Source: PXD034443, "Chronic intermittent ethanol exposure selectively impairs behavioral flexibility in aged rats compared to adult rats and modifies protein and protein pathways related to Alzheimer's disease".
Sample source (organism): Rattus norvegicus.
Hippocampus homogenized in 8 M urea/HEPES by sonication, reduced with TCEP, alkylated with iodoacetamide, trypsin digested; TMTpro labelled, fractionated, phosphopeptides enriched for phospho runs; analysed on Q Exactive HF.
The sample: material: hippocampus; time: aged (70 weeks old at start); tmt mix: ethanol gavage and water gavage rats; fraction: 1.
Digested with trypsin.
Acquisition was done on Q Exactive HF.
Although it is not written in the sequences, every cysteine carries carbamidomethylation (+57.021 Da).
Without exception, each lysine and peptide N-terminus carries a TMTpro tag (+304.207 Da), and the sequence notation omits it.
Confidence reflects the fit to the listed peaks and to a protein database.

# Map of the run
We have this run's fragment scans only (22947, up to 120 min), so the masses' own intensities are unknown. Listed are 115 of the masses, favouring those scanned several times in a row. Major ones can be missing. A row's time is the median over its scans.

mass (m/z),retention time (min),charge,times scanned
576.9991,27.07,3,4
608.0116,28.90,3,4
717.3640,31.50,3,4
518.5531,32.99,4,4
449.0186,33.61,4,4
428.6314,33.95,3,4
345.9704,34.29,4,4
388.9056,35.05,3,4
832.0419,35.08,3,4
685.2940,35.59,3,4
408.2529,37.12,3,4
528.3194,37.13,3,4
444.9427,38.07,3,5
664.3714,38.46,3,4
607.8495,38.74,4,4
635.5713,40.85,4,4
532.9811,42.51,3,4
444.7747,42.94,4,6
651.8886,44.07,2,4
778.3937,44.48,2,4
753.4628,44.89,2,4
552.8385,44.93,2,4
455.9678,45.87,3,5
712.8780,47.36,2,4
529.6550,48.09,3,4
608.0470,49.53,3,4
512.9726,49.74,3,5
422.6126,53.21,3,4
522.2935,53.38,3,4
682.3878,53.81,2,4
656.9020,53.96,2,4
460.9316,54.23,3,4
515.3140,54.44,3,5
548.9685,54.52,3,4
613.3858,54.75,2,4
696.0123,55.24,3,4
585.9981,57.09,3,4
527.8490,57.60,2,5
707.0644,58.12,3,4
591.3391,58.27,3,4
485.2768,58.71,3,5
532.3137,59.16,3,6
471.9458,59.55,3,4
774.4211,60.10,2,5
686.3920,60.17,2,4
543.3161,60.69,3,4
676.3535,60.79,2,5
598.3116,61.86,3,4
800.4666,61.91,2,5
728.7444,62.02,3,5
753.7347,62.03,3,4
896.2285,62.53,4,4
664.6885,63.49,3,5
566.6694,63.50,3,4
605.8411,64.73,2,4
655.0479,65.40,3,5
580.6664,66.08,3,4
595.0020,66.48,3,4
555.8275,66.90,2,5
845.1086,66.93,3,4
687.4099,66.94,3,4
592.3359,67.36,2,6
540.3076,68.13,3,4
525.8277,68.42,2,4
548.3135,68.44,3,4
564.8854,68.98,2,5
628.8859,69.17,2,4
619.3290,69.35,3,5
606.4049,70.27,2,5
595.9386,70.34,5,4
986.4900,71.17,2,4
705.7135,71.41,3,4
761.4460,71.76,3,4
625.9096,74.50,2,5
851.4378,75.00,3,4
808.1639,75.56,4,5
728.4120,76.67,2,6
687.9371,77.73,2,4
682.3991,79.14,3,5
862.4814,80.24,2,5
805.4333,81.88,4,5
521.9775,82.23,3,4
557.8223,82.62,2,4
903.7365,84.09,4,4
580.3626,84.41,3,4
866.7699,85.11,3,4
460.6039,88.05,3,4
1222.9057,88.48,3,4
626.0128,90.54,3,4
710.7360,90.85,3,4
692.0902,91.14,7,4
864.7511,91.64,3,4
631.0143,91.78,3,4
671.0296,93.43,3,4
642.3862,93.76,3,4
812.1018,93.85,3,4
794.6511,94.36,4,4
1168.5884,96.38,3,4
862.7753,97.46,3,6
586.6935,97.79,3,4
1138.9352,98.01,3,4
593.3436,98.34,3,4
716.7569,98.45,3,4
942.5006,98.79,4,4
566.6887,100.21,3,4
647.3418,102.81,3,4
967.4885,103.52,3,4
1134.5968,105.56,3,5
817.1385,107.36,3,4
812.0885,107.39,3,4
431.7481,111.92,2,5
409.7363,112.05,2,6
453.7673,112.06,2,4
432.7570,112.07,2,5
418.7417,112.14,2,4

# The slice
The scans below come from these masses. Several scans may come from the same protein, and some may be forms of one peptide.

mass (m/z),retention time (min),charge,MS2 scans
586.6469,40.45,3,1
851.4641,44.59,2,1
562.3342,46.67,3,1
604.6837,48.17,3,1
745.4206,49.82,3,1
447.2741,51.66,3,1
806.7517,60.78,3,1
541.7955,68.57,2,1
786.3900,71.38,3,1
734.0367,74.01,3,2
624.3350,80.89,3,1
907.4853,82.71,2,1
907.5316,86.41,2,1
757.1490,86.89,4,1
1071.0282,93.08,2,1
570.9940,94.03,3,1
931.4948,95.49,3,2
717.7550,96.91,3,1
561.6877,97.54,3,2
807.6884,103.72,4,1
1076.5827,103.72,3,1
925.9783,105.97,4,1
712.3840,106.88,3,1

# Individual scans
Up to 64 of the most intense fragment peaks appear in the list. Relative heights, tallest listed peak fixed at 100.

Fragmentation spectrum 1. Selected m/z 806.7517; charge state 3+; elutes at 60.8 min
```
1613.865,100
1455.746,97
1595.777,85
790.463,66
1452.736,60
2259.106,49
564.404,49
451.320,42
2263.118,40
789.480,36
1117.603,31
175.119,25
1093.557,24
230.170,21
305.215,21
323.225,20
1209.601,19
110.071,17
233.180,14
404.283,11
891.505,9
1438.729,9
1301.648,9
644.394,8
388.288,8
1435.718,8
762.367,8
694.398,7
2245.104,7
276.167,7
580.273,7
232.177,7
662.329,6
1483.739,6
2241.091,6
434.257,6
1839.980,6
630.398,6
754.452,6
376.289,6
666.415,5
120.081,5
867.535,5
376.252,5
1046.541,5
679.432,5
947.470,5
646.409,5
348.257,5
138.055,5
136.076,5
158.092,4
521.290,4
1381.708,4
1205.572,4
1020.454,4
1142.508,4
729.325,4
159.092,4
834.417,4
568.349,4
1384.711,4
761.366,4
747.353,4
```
Hits: {"CDECKPETFGLQLGR": 0.90}
Protein: Laminin subunit alpha 2 (Lama2, A0A8I5ZPP7)
Fragment ions: 175.119 = y_1 +R, 790.463 = y_7, 891.505 = y_8 +T, 1117.603 = y_10 +PE, 580.273 = b_2 +CD, 1301.648 = b_5 +ECK, 158.092 = y_1-17, 120.081 = imm. F, 305.215 = whole tag

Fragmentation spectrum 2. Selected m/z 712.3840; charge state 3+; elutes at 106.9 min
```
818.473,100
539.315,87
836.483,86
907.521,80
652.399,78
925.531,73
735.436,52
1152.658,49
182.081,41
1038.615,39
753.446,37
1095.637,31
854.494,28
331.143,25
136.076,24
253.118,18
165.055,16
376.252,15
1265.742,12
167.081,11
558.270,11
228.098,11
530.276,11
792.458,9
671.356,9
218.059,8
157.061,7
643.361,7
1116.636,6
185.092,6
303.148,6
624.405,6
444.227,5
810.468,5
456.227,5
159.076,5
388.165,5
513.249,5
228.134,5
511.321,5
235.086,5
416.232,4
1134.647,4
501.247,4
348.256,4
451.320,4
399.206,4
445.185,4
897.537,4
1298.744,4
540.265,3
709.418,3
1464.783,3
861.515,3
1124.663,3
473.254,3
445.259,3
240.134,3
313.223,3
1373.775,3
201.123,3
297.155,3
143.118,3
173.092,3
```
Hits: {"AYITTALGGLCGLISSAY": 0.99}
Protein: NADH dehydrogenase [ubiquinone] 1 alpha subcomplex subunit 11 (Ndufa11, Q80W89)
Fragment ions: 182.081 = y_1 +Y, 253.118 = y_2 +A, 540.265 = y_5 +ISS, 376.252 = b_1 +A, 539.315 = b_2 +Y, 652.399 = b_3 +I, 753.446 = b_4 +T, 854.494 = b_5 +T, 925.531 = b_6 +A, 1038.615 = b_7 +L, 1095.637 = b_8 +G, 1152.658 = b_9 +G, 1265.742 = b_10 +L, 735.436 = b_4-18, 836.483 = b_5-18, 907.521 = b_6-18, 1134.647 = b_9-18, 1464.783 = b_12-18, 348.256 = a_1, 511.321 = a_2, 624.405 = a_3, 897.537 = a_6, 1124.663 = a_9, 159.076 = int(SA), 173.092 = int(TA), 201.123 = int(IS), 218.059 = int(CG), 228.134 = int(LGG), 331.143 = int(GLC), 388.165 = int(GGLC), 444.227 = int(LCGL), 136.076 = imm. Y

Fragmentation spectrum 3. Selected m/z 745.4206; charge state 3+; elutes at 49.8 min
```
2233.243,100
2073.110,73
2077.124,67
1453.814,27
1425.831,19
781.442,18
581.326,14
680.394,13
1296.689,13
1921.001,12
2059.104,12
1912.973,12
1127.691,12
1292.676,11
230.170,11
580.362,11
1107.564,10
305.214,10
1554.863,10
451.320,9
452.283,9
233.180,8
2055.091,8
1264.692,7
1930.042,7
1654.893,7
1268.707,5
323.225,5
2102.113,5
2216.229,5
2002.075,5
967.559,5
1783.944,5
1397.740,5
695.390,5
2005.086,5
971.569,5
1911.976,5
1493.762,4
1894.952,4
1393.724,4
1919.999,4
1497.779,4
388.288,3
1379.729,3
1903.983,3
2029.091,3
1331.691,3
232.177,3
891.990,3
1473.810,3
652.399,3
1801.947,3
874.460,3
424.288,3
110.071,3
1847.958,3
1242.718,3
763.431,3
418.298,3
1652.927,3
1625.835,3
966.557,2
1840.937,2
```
Hits: {"FEVTPNDKDEK": 0.99}
Protein: Diacylglycerol kinase beta (Dgkb, P49621)
Fragment ions: 451.320 = y_1 +K, 580.362 = y_2 +E, 695.390 = y_3 +D, 1127.691 = y_4 +K, 1242.718 = y_5 +D, 1453.814 = y_7 +PN, 1554.863 = y_8 +T, 891.990 = y_10^2 +EV, 452.283 = b_1 +F, 581.326 = b_2 +E, 680.394 = b_3 +V, 781.442 = b_4 +T, 1107.564 = b_7 +PND, 1654.893 = b_9 +KD, 1783.944 = b_10 +E, 763.431 = b_4-18, 424.288 = a_1, 652.399 = a_3, 874.460 = int(PNDKD), 305.214 = whole tag

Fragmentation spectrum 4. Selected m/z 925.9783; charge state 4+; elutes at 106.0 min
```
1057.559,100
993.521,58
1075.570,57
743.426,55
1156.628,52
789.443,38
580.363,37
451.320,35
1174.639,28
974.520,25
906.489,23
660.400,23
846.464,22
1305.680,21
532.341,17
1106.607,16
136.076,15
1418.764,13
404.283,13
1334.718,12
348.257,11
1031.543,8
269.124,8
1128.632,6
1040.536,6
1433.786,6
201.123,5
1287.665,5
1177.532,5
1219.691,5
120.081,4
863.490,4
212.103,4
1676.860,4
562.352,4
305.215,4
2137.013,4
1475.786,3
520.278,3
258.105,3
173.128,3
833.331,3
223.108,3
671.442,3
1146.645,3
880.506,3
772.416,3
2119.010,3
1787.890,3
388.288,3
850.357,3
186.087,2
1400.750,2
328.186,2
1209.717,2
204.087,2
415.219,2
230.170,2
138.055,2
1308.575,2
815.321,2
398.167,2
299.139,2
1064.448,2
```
Hits: {"VQQEGQTVMLGNSEFDSLVDLISYYEK": 0.99}
Protein: 1-phosphatidylinositol 4,5-bisphosphate phosphodiesterase gamma-1 (Plcg1, P10686)
Fragment ions: 451.320 = y_1 +K, 580.363 = y_2 +E, 743.426 = y_3 +Y, 906.489 = y_4 +Y, 993.521 = y_5 +S, 1106.607 = y_6 +I, 1219.691 = y_7 +L, 1334.718 = y_8 +D, 1433.786 = y_9 +V, 404.283 = b_1 +V, 532.341 = b_2 +Q, 660.400 = b_3 +Q, 789.443 = b_4 +E, 846.464 = b_5 +G, 974.520 = b_6 +Q, 1075.570 = b_7 +T, 1174.639 = b_8 +V, 1305.680 = b_9 +M, 1418.764 = b_10 +L, 1475.786 = b_11 +G, 1676.860 = b_13 +NS, 562.352 = y_2-18, 772.416 = b_4-17, 1057.559 = b_7-18, 1156.628 = b_8-18, 1287.665 = b_9-18, 1400.750 = b_10-18, 1787.890 = b_14-18, 2137.013 = b_17-18, 1146.645 = a_8, 173.128 = int(TV-28), 186.087 = int(GQ), 201.123 = int(TV), 328.186 = int(LVD), 415.219 = int(DSLV), 120.081 = imm. F, 136.076 = imm. Y, 305.215 = whole tag

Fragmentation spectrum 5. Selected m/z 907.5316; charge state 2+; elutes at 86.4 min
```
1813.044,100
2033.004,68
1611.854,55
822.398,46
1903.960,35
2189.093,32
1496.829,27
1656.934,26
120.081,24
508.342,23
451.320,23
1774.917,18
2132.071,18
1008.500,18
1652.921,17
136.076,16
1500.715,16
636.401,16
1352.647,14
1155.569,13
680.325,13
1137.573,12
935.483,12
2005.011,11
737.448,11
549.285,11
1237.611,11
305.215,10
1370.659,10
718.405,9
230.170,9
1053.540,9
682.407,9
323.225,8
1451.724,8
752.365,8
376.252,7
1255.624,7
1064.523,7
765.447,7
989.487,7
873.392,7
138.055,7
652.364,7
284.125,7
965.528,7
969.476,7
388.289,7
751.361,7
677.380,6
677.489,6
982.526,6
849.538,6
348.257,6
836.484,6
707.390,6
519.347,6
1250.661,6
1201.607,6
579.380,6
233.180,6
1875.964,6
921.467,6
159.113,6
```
Hits: {"AFELAEGDLLK": 0.90}
Protein: CUB and Sushi multiple domains 2 (Csmd2, A0ABK0LJ80)
Fragment ions: 451.320 = y_1 +K, 677.489 = y_3 +LL, 849.538 = y_5 +GD, 376.252 = b_1 +A, 652.364 = b_3 +FE, 765.447 = b_4 +L, 836.484 = b_5 +A, 965.528 = b_6 +E, 1137.573 = b_8 +GD, 1250.661 = b_9 +L, 348.257 = a_1, 737.448 = a_4, 120.081 = imm. F, 305.215 = whole tag

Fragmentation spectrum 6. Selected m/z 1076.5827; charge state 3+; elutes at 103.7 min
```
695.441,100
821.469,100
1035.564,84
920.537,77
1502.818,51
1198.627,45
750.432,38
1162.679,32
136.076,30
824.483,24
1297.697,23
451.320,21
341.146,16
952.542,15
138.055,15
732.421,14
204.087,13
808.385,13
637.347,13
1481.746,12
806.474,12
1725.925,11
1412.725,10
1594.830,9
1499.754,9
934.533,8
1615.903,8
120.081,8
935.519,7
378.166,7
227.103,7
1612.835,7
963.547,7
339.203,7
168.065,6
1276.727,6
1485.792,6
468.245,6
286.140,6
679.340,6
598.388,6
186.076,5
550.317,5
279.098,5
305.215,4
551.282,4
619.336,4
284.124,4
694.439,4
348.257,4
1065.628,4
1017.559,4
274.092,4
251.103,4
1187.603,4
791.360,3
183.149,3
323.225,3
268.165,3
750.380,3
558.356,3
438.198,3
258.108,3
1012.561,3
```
Hits: {"SSASLAVDYVDSLLPENPLQEPFK": 0.99}
Protein: Methylsterol monooxygenase 1 (Msmo1, O35532)
Fragment ions: 451.320 = y_1 +K, 598.388 = y_2 +F, 695.441 = y_3 +P, 824.483 = y_4 +E, 952.542 = y_5 +Q, 1065.628 = y_6 +L, 1162.679 = y_7 +P, 1276.727 = y_8 +N, 1502.818 = y_10 +PE, 1615.903 = y_11 +L, 550.317 = b_3 +SSA, 637.347 = b_4 +S, 750.432 = b_5 +L, 821.469 = b_6 +A, 920.537 = b_7 +V, 1035.564 = b_8 +D, 1198.627 = b_9 +Y, 1297.697 = b_10 +V, 1412.725 = b_11 +D, 1499.754 = b_12 +S, 1612.835 = b_13 +L, 1725.925 = b_14 +L, 806.474 = y_4-18, 934.533 = y_5-18, 935.519 = y_5-17, 1485.792 = y_10-17, 619.336 = b_4-18, 732.421 = b_5-18, 1017.559 = b_8-18, 1481.746 = b_12-18, 1594.830 = b_13-18, 227.103 = int(PE), 251.103 = int(DY-28), 258.108 = int(QE), 279.098 = int(DY), 286.140 = int(AVD), 339.203 = int(PLQ), 341.146 = int(PEN), 378.166 = int(VDY), 438.198 = int(PENP), 468.245 = int(PLQE), 551.282 = int(PENPL), 679.340 = int(PENPLQ), 120.081 = imm. F, 136.076 = imm. Y, 305.215 = whole tag

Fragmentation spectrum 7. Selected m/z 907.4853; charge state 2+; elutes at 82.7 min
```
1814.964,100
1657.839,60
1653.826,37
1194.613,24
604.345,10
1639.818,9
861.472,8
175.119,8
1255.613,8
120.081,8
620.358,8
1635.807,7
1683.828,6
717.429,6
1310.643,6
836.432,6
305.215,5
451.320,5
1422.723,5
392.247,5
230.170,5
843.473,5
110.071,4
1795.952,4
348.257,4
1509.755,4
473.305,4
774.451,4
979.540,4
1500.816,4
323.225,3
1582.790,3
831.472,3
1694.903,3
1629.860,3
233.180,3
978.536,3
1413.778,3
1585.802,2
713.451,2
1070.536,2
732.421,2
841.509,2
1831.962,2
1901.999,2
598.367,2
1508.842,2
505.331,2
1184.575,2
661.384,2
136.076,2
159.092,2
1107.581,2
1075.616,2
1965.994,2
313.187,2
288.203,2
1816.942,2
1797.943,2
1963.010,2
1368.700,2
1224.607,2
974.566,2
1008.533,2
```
Hits: {"SIDSEFSNAIASIR": 0.99}
Protein: Delta and Notch-like epidermal growth factor-related receptor (Dner, A0A1W2Q656)
Fragment ions: 175.119 = y_1 +R, 288.203 = y_2 +I, 831.472 = y_8, 978.536 = y_9 +F, 1107.581 = y_10 +E, 1194.613 = y_11 +S, 1422.723 = y_13 +ID, 392.247 = b_1 +S, 505.331 = b_2 +I, 620.358 = b_3 +D, 836.432 = b_5 +SE, 1070.536 = b_7 +FS, 1184.575 = b_8 +N, 1255.613 = b_9 +A, 1368.700 = b_10 +I, 120.081 = imm. F, 305.215 = whole tag

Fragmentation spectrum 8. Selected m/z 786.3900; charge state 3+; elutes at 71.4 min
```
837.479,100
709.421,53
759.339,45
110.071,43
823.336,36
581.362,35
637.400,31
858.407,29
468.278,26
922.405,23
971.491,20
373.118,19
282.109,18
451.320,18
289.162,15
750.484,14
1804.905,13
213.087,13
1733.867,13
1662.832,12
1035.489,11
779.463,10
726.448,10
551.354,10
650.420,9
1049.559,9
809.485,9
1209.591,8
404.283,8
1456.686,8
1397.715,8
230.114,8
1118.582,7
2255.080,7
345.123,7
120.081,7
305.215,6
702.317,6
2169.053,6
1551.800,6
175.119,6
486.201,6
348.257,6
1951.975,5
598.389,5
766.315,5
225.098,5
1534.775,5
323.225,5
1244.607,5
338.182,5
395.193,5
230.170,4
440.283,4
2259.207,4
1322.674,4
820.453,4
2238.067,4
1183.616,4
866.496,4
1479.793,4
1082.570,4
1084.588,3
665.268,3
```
Hits: {"YLQQPDCLLVGTNM[Oxidation]DNR": 0.99}
Protein: Glycerol-3-phosphate phosphatase (Pgp, D3ZDK7)
Fragment ions: 175.119 = y_1 +R, 289.162 = y_2 +N, 665.268 = y_5 +NM[Oxidation]D, 766.315 = y_6 +T, 823.336 = y_7 +G, 922.405 = y_8 +V, 1035.489 = y_9 +L, 468.278 = b_1 +Y, 581.362 = b_2 +L, 709.421 = b_3 +Q, 837.479 = b_4 +Q, 1049.559 = b_6 +PD, 1209.591 = b_7 +C, 1322.674 = b_8 +L, 702.317 = y_6-64, 759.339 = y_7-64, 858.407 = y_8-64, 971.491 = y_9-64, 1244.607 = y_11-64, 1456.686 = y_13-64, 820.453 = b_4-17, 440.283 = a_1, 809.485 = a_4, 213.087 = int(PD), 373.118 = int(PDC), 486.201 = int(PDCL), 305.215 = whole tag

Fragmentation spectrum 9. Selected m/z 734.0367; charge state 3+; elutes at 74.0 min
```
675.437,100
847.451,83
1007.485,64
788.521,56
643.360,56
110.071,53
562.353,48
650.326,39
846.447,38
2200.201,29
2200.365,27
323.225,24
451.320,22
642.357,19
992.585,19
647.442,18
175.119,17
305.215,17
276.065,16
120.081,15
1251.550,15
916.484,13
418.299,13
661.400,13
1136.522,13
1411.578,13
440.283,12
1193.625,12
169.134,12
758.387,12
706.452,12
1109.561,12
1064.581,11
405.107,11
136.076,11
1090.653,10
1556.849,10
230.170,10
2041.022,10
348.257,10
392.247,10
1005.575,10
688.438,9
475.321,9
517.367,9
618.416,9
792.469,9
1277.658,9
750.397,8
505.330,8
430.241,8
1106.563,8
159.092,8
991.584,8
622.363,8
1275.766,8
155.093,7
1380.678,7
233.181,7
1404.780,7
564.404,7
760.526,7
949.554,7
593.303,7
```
Hits: {"SLGLICDECPVGYTGPR as its M+2 isotope": 0.99}
Protein: Laminin subunit alpha 2 (Lama2, A0A8I5ZPP7)
Fragment ions: 175.119 = y_1 +R, 430.241 = y_4 +TGP, 593.303 = y_5 +Y, 650.326 = y_6 +G, 846.447 = y_8 +PV, 392.247 = b_1 +S, 505.330 = b_2 +L, 562.353 = b_3 +G, 675.437 = b_4 +L, 788.521 = b_5 +I, 647.442 = a_4, 760.526 = a_5, 405.107 = int(CDE), 136.076 = imm. Y, 305.215 = whole tag, 847.451 = y_8+i

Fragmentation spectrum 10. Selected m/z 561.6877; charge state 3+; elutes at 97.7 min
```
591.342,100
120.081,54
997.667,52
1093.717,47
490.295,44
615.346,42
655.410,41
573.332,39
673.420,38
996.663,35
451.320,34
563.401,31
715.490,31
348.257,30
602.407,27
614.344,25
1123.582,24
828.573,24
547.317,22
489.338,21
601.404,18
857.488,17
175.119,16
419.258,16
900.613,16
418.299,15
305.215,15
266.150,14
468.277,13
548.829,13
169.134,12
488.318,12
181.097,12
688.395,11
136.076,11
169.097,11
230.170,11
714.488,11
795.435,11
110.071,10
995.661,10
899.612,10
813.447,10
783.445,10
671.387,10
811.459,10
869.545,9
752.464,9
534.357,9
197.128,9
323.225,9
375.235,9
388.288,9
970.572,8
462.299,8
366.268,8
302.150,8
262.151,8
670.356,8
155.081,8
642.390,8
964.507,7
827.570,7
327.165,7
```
Hits: {"GGATPPALLLLLSR": 0.99}
Protein: Vacuolar protein sorting-associated protein 51 homolog (Vps51, A6HZC7)
Fragment ions: 175.119 = y_1 +R, 262.151 = y_2 +S, 375.235 = y_3 +L, 488.318 = y_4 +L, 601.404 = y_5 +L, 714.488 = y_6 +L, 827.570 = y_7 +L, 995.661 = y_9 +PA, 419.258 = b_2 +GG, 490.295 = b_3 +A, 591.342 = b_4 +T, 688.395 = b_5 +P, 573.332 = b_4-18, 462.299 = a_3, 266.150 = int(PPA), 327.165 = int(GATP), 305.215 = whole tag

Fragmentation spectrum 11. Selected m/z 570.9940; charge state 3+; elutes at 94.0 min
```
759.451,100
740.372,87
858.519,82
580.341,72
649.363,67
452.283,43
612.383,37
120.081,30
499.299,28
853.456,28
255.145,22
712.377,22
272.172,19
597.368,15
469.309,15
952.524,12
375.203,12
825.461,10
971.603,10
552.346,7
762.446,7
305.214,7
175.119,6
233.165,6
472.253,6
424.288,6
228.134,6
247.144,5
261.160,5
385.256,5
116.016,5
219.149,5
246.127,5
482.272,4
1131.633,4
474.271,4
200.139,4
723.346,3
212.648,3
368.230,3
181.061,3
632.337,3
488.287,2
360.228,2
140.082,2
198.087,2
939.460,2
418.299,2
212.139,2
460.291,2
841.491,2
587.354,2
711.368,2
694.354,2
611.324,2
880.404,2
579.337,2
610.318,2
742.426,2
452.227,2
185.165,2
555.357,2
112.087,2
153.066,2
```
Hits: {"FQCIVFLNIPR": 0.99}
Protein: Diacylglycerol kinase iota (Dgki, F1MAB7)
Fragment ions: 175.119 = y_1 +R, 272.172 = y_2 +P, 385.256 = y_3 +I, 499.299 = y_4 +N, 612.383 = y_5 +L, 759.451 = y_6 +F, 858.519 = y_7 +V, 971.603 = y_8 +I, 1131.633 = y_9 +C, 452.283 = b_1 +F, 580.341 = b_2 +Q, 740.372 = b_3 +C, 853.456 = b_4 +I, 952.524 = b_5 +V, 255.145 = y_2-17, 368.230 = y_3-17, 482.272 = y_4-17, 742.426 = y_6-17, 841.491 = y_7-17, 723.346 = b_3-17, 424.288 = a_1, 552.346 = a_2, 712.377 = a_3, 825.461 = a_4, 200.139 = int(LN-28), 219.149 = int(VF-28), 228.134 = int(LN), 233.165 = int(FL-28), 247.144 = int(VF), 261.160 = int(FL), 360.228 = int(IVF), 375.203 = int(FLN), 474.271 = int(VFLN), 488.287 = int(FLNI), 112.087 = imm. R-17, 120.081 = imm. F, 305.214 = whole tag

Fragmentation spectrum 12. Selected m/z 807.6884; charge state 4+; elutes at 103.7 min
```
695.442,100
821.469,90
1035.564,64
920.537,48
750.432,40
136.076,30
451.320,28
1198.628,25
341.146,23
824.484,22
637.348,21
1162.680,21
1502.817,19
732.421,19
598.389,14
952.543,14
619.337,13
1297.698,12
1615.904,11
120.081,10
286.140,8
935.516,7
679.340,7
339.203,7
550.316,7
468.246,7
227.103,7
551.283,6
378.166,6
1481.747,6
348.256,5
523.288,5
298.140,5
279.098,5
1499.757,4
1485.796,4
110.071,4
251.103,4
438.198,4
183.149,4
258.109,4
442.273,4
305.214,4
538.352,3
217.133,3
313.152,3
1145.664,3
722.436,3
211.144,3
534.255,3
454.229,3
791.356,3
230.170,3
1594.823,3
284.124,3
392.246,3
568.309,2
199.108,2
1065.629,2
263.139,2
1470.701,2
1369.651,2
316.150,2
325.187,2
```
The same neutral mass as scan 6, at another charge and at about the same time. Shared peaks include that scan's y_2, y_3, y_4, y_5, y_6, y_7, y_10 and y_11.
Hits: {"SSASLAVDYVDSLLPENPLQEPFK": 0.99}
Protein: Methylsterol monooxygenase 1 (Msmo1, O35532)
Fragment ions: 451.320 = y_1 +K, 598.389 = y_2 +F, 695.442 = y_3 +P, 824.484 = y_4 +E, 952.543 = y_5 +Q, 1065.629 = y_6 +L, 1162.680 = y_7 +P, 1502.817 = y_10 +PEN, 1615.904 = y_11 +L, 392.246 = b_1 +S, 550.316 = b_3 +SA, 637.348 = b_4 +S, 750.432 = b_5 +L, 821.469 = b_6 +A, 920.537 = b_7 +V, 1035.564 = b_8 +D, 1198.628 = b_9 +Y, 1297.698 = b_10 +V, 1499.757 = b_12 +DS, 935.516 = y_5-17, 1145.664 = y_7-17, 1485.796 = y_10-17, 619.337 = b_4-18, 732.421 = b_5-18, 1481.747 = b_12-18, 1594.823 = b_13-18, 722.436 = a_5, 183.149 = int(LP-28), 199.108 = int(PE-28), 211.144 = int(LP), 227.103 = int(PE), 251.103 = int(DY-28), 258.109 = int(QE), 263.139 = int(YV), 279.098 = int(DY), 286.140 = int(AVD), 298.140 = int(DSL-18), 316.150 = int(DSL), 325.187 = int(NPL), 339.203 = int(PLQ), 341.146 = int(PEN), 378.166 = int(VDY), 438.198 = int(PENP), 454.229 = int(LPEN), 468.246 = int(PLQE), 551.283 = int(PENPL), 679.340 = int(PENPLQ), 120.081 = imm. F, 136.076 = imm. Y, 305.214 = whole tag

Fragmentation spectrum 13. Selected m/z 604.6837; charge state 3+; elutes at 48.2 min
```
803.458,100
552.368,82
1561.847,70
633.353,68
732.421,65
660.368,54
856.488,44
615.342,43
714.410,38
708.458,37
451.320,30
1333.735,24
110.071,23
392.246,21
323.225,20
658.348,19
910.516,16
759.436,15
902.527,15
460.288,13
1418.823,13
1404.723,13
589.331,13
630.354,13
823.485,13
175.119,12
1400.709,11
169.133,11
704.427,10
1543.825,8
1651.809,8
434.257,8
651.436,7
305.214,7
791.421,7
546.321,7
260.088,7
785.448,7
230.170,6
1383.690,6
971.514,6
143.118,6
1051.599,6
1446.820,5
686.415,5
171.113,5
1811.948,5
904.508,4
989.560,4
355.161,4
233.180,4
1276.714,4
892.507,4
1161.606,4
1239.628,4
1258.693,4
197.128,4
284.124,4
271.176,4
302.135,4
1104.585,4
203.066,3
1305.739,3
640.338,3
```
Hits: {"SPGSVAVSN[Deamidated]GVTK": 0.99}
Protein: SEC23-interacting protein (Sec23ip, A6IA18)
Fragment ions: 451.320 = y_1 +K, 552.368 = y_2 +T, 651.436 = y_3 +V, 708.458 = y_4 +G, 823.485 = y_5 +N[Deamidated], 910.516 = y_6 +S, 392.246 = b_1 +S, 546.321 = b_3 +PG, 633.353 = b_4 +S, 732.421 = b_5 +V, 803.458 = b_6 +A, 902.527 = b_7 +V, 989.560 = b_8 +S, 1104.585 = b_9 +N[Deamidated], 1161.606 = b_10 +G, 892.507 = y_6-18, 1305.739 = y_11-18, 615.342 = b_4-18, 714.410 = b_5-18, 785.448 = b_6-18, 704.427 = a_5, 143.118 = int(VA-28), 171.113 = int(VA), 203.066 = int(SN[Deamidated]), 260.088 = int(SN[Deamidated]G), 284.124 = int(VSN[Deamidated]-18), 302.135 = int(VSN[Deamidated]), 305.214 = whole tag

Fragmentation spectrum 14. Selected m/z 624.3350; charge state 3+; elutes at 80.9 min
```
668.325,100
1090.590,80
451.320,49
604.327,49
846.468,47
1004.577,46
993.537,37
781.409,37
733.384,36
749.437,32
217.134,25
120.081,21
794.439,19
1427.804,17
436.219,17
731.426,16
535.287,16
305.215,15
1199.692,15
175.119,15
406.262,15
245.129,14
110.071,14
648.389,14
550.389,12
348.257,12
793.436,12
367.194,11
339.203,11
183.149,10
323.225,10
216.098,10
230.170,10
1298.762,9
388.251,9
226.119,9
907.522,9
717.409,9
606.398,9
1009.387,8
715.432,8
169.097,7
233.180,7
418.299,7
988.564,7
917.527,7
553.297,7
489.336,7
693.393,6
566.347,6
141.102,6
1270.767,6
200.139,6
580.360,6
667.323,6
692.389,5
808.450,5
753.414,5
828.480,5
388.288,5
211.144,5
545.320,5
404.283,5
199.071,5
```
Hits: {"TM[Oxidation]DLPFLETNTLR": 0.99}
Protein: 1-phosphatidylinositol 4,5-bisphosphate phosphodiesterase gamma-1 (Plcg1, P10686)
Fragment ions: 175.119 = y_1 +R, 733.384 = y_6, 367.194 = y_6^2, 846.468 = y_7 +L, 993.537 = y_8 +F, 1090.590 = y_9 +P, 406.262 = b_1 +T, 553.297 = b_2 +M[Oxidation], 668.325 = b_3 +D, 781.409 = b_4 +L, 535.287 = b_2-18, 604.327 = b_3-64, 717.409 = b_4-64, 753.414 = a_4, 183.149 = int(LP-28), 211.144 = int(LP), 216.098 = int(TN), 217.134 = int(PF-28), 245.129 = int(PF), 120.081 = imm. F, 305.215 = whole tag

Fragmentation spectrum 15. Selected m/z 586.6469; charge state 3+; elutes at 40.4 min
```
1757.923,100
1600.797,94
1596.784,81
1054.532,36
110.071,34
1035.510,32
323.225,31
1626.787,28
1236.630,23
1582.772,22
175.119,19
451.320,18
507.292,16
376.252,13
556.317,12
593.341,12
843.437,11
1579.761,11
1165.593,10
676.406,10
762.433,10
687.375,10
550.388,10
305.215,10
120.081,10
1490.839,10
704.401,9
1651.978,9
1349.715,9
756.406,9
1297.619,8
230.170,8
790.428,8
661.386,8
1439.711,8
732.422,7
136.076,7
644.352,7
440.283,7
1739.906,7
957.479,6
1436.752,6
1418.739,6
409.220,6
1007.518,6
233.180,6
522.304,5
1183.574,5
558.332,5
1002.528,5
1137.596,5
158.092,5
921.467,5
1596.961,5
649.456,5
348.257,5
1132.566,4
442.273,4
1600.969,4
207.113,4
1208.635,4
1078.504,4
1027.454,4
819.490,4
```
Hits: {"RNEPNSYAISFR": 0.99}
Protein: 1-phosphatidylinositol 4,5-bisphosphate phosphodiesterase gamma-1 (Plcg1, P10686)
Fragment ions: 175.119 = y_1 +R, 409.220 = y_3 +SF, 522.304 = y_4 +I, 593.341 = y_5 +A, 756.406 = y_6 +Y, 843.437 = y_7 +S, 957.479 = y_8 +N, 1054.532 = y_9 +P, 1183.574 = y_10 +E, 1297.619 = y_11 +N, 704.401 = b_3 +RNE, 1002.528 = b_6 +PNS, 1165.593 = b_7 +Y, 1236.630 = b_8 +A, 1349.715 = b_9 +I, 1436.752 = b_10 +S, 158.092 = y_1-17, 558.332 = b_2-17, 687.375 = b_3-17, 1418.739 = b_10-18, 676.406 = a_3, 1137.596 = a_7, 1208.635 = a_8, 1757.923 = precursor, 120.081 = imm. F, 136.076 = imm. Y, 305.215 = whole tag

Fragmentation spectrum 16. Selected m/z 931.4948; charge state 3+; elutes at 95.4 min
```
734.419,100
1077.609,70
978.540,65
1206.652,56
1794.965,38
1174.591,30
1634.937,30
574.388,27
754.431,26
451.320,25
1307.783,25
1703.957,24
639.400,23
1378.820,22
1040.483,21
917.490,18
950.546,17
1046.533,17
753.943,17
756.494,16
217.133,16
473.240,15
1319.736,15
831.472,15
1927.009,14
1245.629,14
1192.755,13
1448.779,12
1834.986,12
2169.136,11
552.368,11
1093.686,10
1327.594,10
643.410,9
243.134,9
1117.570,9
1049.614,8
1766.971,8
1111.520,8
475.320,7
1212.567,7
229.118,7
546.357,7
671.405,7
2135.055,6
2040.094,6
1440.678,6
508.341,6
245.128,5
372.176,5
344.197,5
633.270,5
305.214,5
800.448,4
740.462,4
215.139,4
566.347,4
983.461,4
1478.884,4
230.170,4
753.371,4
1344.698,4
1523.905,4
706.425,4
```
Hits: {"GIVCPFVEIEVAGAEYDSTK": 0.99}
Protein: 1-phosphatidylinositol 4,5-bisphosphate phosphodiesterase gamma-1 (Plcg1, P10686)
Fragment ions: 451.320 = y_1 +K, 552.368 = y_2 +T, 639.400 = y_3 +S, 754.431 = y_4 +D, 917.490 = y_5 +Y, 1046.533 = y_6 +E, 1117.570 = y_7 +A, 1174.591 = y_8 +G, 1245.629 = y_9 +A, 1344.698 = y_10 +V, 475.320 = b_2 +GI, 574.388 = b_3 +V, 734.419 = b_4 +C, 831.472 = b_5 +P, 978.540 = b_6 +F, 1077.609 = b_7 +V, 1206.652 = b_8 +E, 1319.736 = b_9 +I, 1448.779 = b_10 +E, 706.425 = a_4, 950.546 = a_6, 1049.614 = a_7, 215.139 = int(EI-28), 217.133 = int(PF-28), 229.118 = int(VE), 243.134 = int(EI), 245.128 = int(PF), 344.197 = int(PFV), 372.176 = int(EIE), 473.240 = int(PFVE), 305.214 = whole tag

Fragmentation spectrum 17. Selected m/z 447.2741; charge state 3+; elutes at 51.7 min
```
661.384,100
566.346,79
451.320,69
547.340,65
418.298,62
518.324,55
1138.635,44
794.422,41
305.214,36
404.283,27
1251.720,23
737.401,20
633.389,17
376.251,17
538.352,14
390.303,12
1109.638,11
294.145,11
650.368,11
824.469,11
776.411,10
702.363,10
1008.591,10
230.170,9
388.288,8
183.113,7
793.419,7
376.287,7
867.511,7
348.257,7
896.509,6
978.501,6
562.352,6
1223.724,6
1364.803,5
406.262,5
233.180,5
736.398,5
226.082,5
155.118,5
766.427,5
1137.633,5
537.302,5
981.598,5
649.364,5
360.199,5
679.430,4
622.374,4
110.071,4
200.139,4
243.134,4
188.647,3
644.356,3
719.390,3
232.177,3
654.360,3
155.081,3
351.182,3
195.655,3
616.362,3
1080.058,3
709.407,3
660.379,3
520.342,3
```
Hits: {"LEGGLDK": 0.95}
Protein: Dynein, axonemal, heavy chain 10 (Dnah10, A0A8I6A269)
Fragment ions: 451.320 = y_1 +K, 566.346 = y_2 +D, 679.430 = y_3 +L, 418.298 = b_1 +L, 547.340 = b_2 +E, 661.384 = b_4 +GG, 390.303 = a_1, 633.389 = a_4, 305.214 = whole tag

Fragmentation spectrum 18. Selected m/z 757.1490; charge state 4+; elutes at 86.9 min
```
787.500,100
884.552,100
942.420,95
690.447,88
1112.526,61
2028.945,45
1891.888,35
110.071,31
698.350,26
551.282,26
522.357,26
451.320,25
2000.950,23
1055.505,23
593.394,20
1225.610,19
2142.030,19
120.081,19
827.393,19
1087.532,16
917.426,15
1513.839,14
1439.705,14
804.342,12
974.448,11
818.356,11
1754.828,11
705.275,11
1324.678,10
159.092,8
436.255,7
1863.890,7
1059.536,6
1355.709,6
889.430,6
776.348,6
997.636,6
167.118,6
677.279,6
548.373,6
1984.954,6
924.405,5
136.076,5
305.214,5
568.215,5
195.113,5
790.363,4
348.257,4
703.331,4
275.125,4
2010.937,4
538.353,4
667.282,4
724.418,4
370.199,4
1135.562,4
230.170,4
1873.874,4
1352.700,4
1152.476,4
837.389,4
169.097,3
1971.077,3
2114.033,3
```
Hits: {"MDFEDLGLVDWEHHLPPPAAK": 0.99}
Protein: E3 ubiquitin-protein ligase RNF181 (Rnf181, Q6AXU4)
Fragment ions: 451.320 = y_1 +K, 522.357 = y_2 +A, 593.394 = y_3 +A, 690.447 = y_4 +P, 787.500 = y_5 +P, 884.552 = y_6 +P, 997.636 = y_7 +L, 1971.077 = y_15, 436.255 = b_1 +M, 551.282 = b_2 +D, 698.350 = b_3 +F, 827.393 = b_4 +E, 942.420 = b_5 +D, 1055.505 = b_6 +L, 1112.526 = b_7 +G, 1225.610 = b_8 +L, 1324.678 = b_9 +V, 1439.705 = b_10 +D, 1754.828 = b_12 +WE, 1891.888 = b_13 +H, 2028.945 = b_14 +H, 2142.030 = b_15 +L, 924.405 = b_5-18, 1873.874 = b_13-18, 2010.937 = b_14-18, 1863.890 = a_13, 2000.950 = a_14, 2114.033 = a_15, 167.118 = int(PP-28), 169.097 = int(PA), 195.113 = int(PP), 275.125 = int(HH), 568.215 = int(DWEH), 110.071 = imm. H, 120.081 = imm. F, 159.092 = imm. W, 305.214 = whole tag

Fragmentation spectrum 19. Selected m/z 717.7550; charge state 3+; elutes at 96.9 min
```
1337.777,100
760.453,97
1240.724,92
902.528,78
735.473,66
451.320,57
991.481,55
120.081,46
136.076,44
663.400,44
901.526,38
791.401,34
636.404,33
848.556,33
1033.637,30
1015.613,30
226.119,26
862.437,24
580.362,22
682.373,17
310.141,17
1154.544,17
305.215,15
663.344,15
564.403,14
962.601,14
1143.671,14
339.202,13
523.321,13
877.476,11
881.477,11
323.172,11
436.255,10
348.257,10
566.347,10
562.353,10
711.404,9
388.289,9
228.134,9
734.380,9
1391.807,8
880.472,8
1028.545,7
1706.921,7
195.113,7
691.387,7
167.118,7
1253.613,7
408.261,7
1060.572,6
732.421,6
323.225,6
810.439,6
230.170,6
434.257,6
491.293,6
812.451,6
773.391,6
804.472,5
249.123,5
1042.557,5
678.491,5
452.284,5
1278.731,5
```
Hits: {"FAIVLNAMNLPPDK": 0.99}
Protein: Formin-like 2 (Fmnl2, A0ABK0LBX3)
Fragment ions: 451.320 = y_1 +K, 566.347 = y_2 +D, 663.400 = y_3 +P, 760.453 = y_4 +P, 452.284 = b_1 +F, 523.321 = b_2 +A, 636.404 = b_3 +I, 735.473 = b_4 +V, 848.556 = b_5 +L, 962.601 = b_6 +N, 1033.637 = b_7 +A, 1278.731 = b_9 +MN, 1391.807 = b_10 +L, 310.141 = int(PPD), 120.081 = imm. F, 305.215 = whole tag

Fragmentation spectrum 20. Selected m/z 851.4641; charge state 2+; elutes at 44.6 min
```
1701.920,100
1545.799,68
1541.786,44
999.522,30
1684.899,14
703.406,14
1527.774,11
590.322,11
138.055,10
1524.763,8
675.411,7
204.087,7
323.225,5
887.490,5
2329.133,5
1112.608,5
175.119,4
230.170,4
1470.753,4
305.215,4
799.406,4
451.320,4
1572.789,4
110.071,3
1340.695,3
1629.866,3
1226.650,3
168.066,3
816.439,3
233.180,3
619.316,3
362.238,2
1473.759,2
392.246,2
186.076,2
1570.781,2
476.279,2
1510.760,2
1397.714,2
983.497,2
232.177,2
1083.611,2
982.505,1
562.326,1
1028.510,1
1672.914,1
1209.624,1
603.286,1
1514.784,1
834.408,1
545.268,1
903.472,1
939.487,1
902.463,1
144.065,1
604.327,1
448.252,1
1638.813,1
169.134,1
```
Hits: {"GNNLPSPVGNSVSR": 0.99}
Protein: Formin-like 2 (Fmnl2, A0ABK0LBX3)
Fragment ions: 175.119 = y_1 +R, 448.252 = y_4 +SVS, 619.316 = y_6 +GN, 902.463 = y_9 +SPV, 999.522 = y_10 +P, 1112.608 = y_11 +L, 1226.650 = y_12 +N, 1340.695 = y_13 +N, 362.238 = b_1 +G, 476.279 = b_2 +N, 590.322 = b_3 +N, 703.406 = b_4 +L, 887.490 = b_6 +PS, 1083.611 = b_8 +PV, 545.268 = y_5-17, 982.505 = y_10-17, 1209.624 = y_12-17, 562.326 = a_3, 675.411 = a_4, 1701.920 = precursor, 305.215 = whole tag, 903.472 = y_9+i

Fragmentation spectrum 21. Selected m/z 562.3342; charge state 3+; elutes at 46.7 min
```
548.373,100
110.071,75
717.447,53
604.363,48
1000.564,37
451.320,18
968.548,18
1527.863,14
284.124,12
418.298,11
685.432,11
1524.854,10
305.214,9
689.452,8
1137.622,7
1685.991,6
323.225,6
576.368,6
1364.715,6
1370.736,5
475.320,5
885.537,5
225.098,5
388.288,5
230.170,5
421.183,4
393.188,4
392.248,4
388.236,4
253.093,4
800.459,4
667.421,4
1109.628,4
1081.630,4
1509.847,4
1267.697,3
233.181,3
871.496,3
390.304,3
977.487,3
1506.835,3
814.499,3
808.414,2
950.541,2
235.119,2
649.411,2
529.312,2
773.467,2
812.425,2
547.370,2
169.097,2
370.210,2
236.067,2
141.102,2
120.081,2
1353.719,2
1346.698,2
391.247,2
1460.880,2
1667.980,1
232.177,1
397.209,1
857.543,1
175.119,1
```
Hits: {"LGELPADHPK": 0.99}
Protein: Serine/threonine-protein kinase N1 (Pkn1, Q63433)
Fragment ions: 451.320 = y_1 +K, 548.373 = y_2 +P, 685.432 = y_3 +H, 800.459 = y_4 +D, 871.496 = y_5 +A, 968.548 = y_6 +P, 1081.630 = y_7 +L, 1267.697 = y_9 +GE, 418.298 = b_1 +L, 475.320 = b_2 +G, 604.363 = b_3 +E, 717.447 = b_4 +L, 814.499 = b_5 +P, 885.537 = b_6 +A, 1000.564 = b_7 +D, 1137.622 = b_8 +H, 667.421 = y_3-18, 950.541 = y_6-18, 390.304 = a_1, 576.368 = a_3, 689.452 = a_4, 857.543 = a_6, 1109.628 = a_8, 141.102 = int(PA-28), 169.097 = int(PA), 225.098 = int(DH-28), 235.119 = int(HP), 253.093 = int(DH), 284.124 = int(PAD), 397.209 = int(GELP), 421.183 = int(PADH), 110.071 = imm. H, 305.214 = whole tag

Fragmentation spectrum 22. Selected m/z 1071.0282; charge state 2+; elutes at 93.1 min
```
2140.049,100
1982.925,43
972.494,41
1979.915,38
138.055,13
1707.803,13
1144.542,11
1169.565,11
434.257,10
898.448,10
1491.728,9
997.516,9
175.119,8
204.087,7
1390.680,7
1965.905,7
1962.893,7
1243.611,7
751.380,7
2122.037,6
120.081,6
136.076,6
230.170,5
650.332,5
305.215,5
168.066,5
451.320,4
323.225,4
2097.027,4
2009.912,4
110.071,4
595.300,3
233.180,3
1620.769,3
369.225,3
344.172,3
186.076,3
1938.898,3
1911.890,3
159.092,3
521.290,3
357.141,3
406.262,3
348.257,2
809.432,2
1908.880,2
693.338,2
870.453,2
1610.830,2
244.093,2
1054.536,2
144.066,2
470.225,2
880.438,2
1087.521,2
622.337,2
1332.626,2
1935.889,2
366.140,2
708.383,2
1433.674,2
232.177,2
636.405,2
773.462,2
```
Hits: {"ESETFVGDYTLSFWR": 0.99}
Protein: 1-phosphatidylinositol 4,5-bisphosphate phosphodiesterase gamma-1 (Plcg1, P10686)
Fragment ions: 175.119 = y_1 +R, 595.300 = y_4 +SFW, 708.383 = y_5 +L, 809.432 = y_6 +T, 972.494 = y_7 +Y, 1087.521 = y_8 +D, 1144.542 = y_9 +G, 1243.611 = y_10 +V, 1390.680 = y_11 +F, 1491.728 = y_12 +T, 1620.769 = y_13 +E, 1707.803 = y_14 +S, 434.257 = b_1 +E, 521.290 = b_2 +S, 650.332 = b_3 +E, 751.380 = b_4 +T, 898.448 = b_5 +F, 997.516 = b_6 +V, 1054.536 = b_7 +G, 1169.565 = b_8 +D, 1332.626 = b_9 +Y, 1433.674 = b_10 +T, 344.172 = y_2-17, 880.438 = b_5-18, 406.262 = a_1, 622.337 = a_3, 870.453 = a_5, 120.081 = imm. F, 136.076 = imm. Y, 159.092 = imm. W, 305.215 = whole tag

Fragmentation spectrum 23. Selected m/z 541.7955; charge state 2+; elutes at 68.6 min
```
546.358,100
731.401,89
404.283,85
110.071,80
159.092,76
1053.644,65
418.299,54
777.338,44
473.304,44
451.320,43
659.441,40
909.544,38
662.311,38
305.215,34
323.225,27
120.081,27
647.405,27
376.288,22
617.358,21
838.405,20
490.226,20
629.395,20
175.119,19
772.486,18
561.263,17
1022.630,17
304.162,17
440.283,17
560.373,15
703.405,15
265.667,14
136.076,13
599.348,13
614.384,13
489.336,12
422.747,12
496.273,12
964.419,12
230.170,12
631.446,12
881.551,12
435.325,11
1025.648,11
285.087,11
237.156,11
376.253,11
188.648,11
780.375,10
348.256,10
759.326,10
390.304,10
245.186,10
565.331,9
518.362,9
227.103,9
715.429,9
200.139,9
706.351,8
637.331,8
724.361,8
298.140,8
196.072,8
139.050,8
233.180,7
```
Hits: no reliable match

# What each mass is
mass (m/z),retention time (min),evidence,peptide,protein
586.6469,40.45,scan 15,RNEPNSYAISFR,Plcg1
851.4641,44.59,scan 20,GNNLPSPVGNSVSR,Fmnl2
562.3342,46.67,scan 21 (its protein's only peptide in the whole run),LGELPADHPK,Pkn1 (rests on one peptide)
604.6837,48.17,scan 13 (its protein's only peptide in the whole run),SPGSVAVSN[Deamidated]GVTK,Sec23ip (rests on one peptide)
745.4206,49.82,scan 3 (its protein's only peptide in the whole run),FEVTPNDKDEK,Dgkb (rests on one peptide)
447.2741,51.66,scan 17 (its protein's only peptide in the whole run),LEGGLDK,Dnah10 (rests on one peptide)
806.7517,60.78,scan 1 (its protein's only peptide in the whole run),CDECKPETFGLQLGR,Lama2 (rests on one peptide)
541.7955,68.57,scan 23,not assigned,-
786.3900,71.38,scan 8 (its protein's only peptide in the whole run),YLQQPDCLLVGTNM[Oxidation]DNR,Pgp (rests on one peptide)
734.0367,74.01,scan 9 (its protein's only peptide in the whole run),SLGLICDECPVGYTGPR as its M+2 isotope,Lama2 (rests on one peptide)
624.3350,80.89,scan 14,TM[Oxidation]DLPFLETNTLR,Plcg1
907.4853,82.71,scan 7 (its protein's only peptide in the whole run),SIDSEFSNAIASIR,Dner (rests on one peptide)
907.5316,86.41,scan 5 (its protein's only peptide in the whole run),AFELAEGDLLK,Csmd2 (rests on one peptide)
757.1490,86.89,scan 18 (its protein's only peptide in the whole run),MDFEDLGLVDWEHHLPPPAAK,Rnf181 (rests on one peptide)
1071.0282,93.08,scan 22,ESETFVGDYTLSFWR,Plcg1
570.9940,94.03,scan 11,FQCIVFLNIPR,Dgki
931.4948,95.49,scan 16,GIVCPFVEIEVAGAEYDSTK,Plcg1
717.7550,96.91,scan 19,FAIVLNAMNLPPDK,Fmnl2
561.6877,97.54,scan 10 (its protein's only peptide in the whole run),GGATPPALLLLLSR,Vps51 (rests on one peptide)
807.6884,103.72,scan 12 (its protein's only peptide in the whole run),SSASLAVDYVDSLLPENPLQEPFK,Msmo1 (rests on one peptide)
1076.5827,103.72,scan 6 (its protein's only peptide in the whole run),SSASLAVDYVDSLLPENPLQEPFK,Msmo1 (rests on one peptide)
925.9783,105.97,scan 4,VQQEGQTVMLGNSEFDSLVDLISYYEK,Plcg1
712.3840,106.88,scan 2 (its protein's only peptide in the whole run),AYITTALGGLCGLISSAY,Ndufa11 (rests on one peptide)

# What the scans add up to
- Scans 1 and 9: 2 peptides of Laminin subunit alpha 2 (Lama2, A0A8I5ZPP7). These scans cover residues 914-930 and 1035-1049 of its 3203 residues.
- Scans 4, 14, 15, 16 and 22: 5 peptides of 1-phosphatidylinositol 4,5-bisphosphate phosphodiesterase gamma-1 (Plcg1, P10686). These scans cover residues 227-239, 587-601, 696-707, 717-743 and 1106-1125 of its 1290 residues.
- Scans 19 and 20: 2 peptides of Formin-like 2 (Fmnl2, A0ABK0LBX3). These scans cover residues 35-48 and 178-191 of its 1098 residues.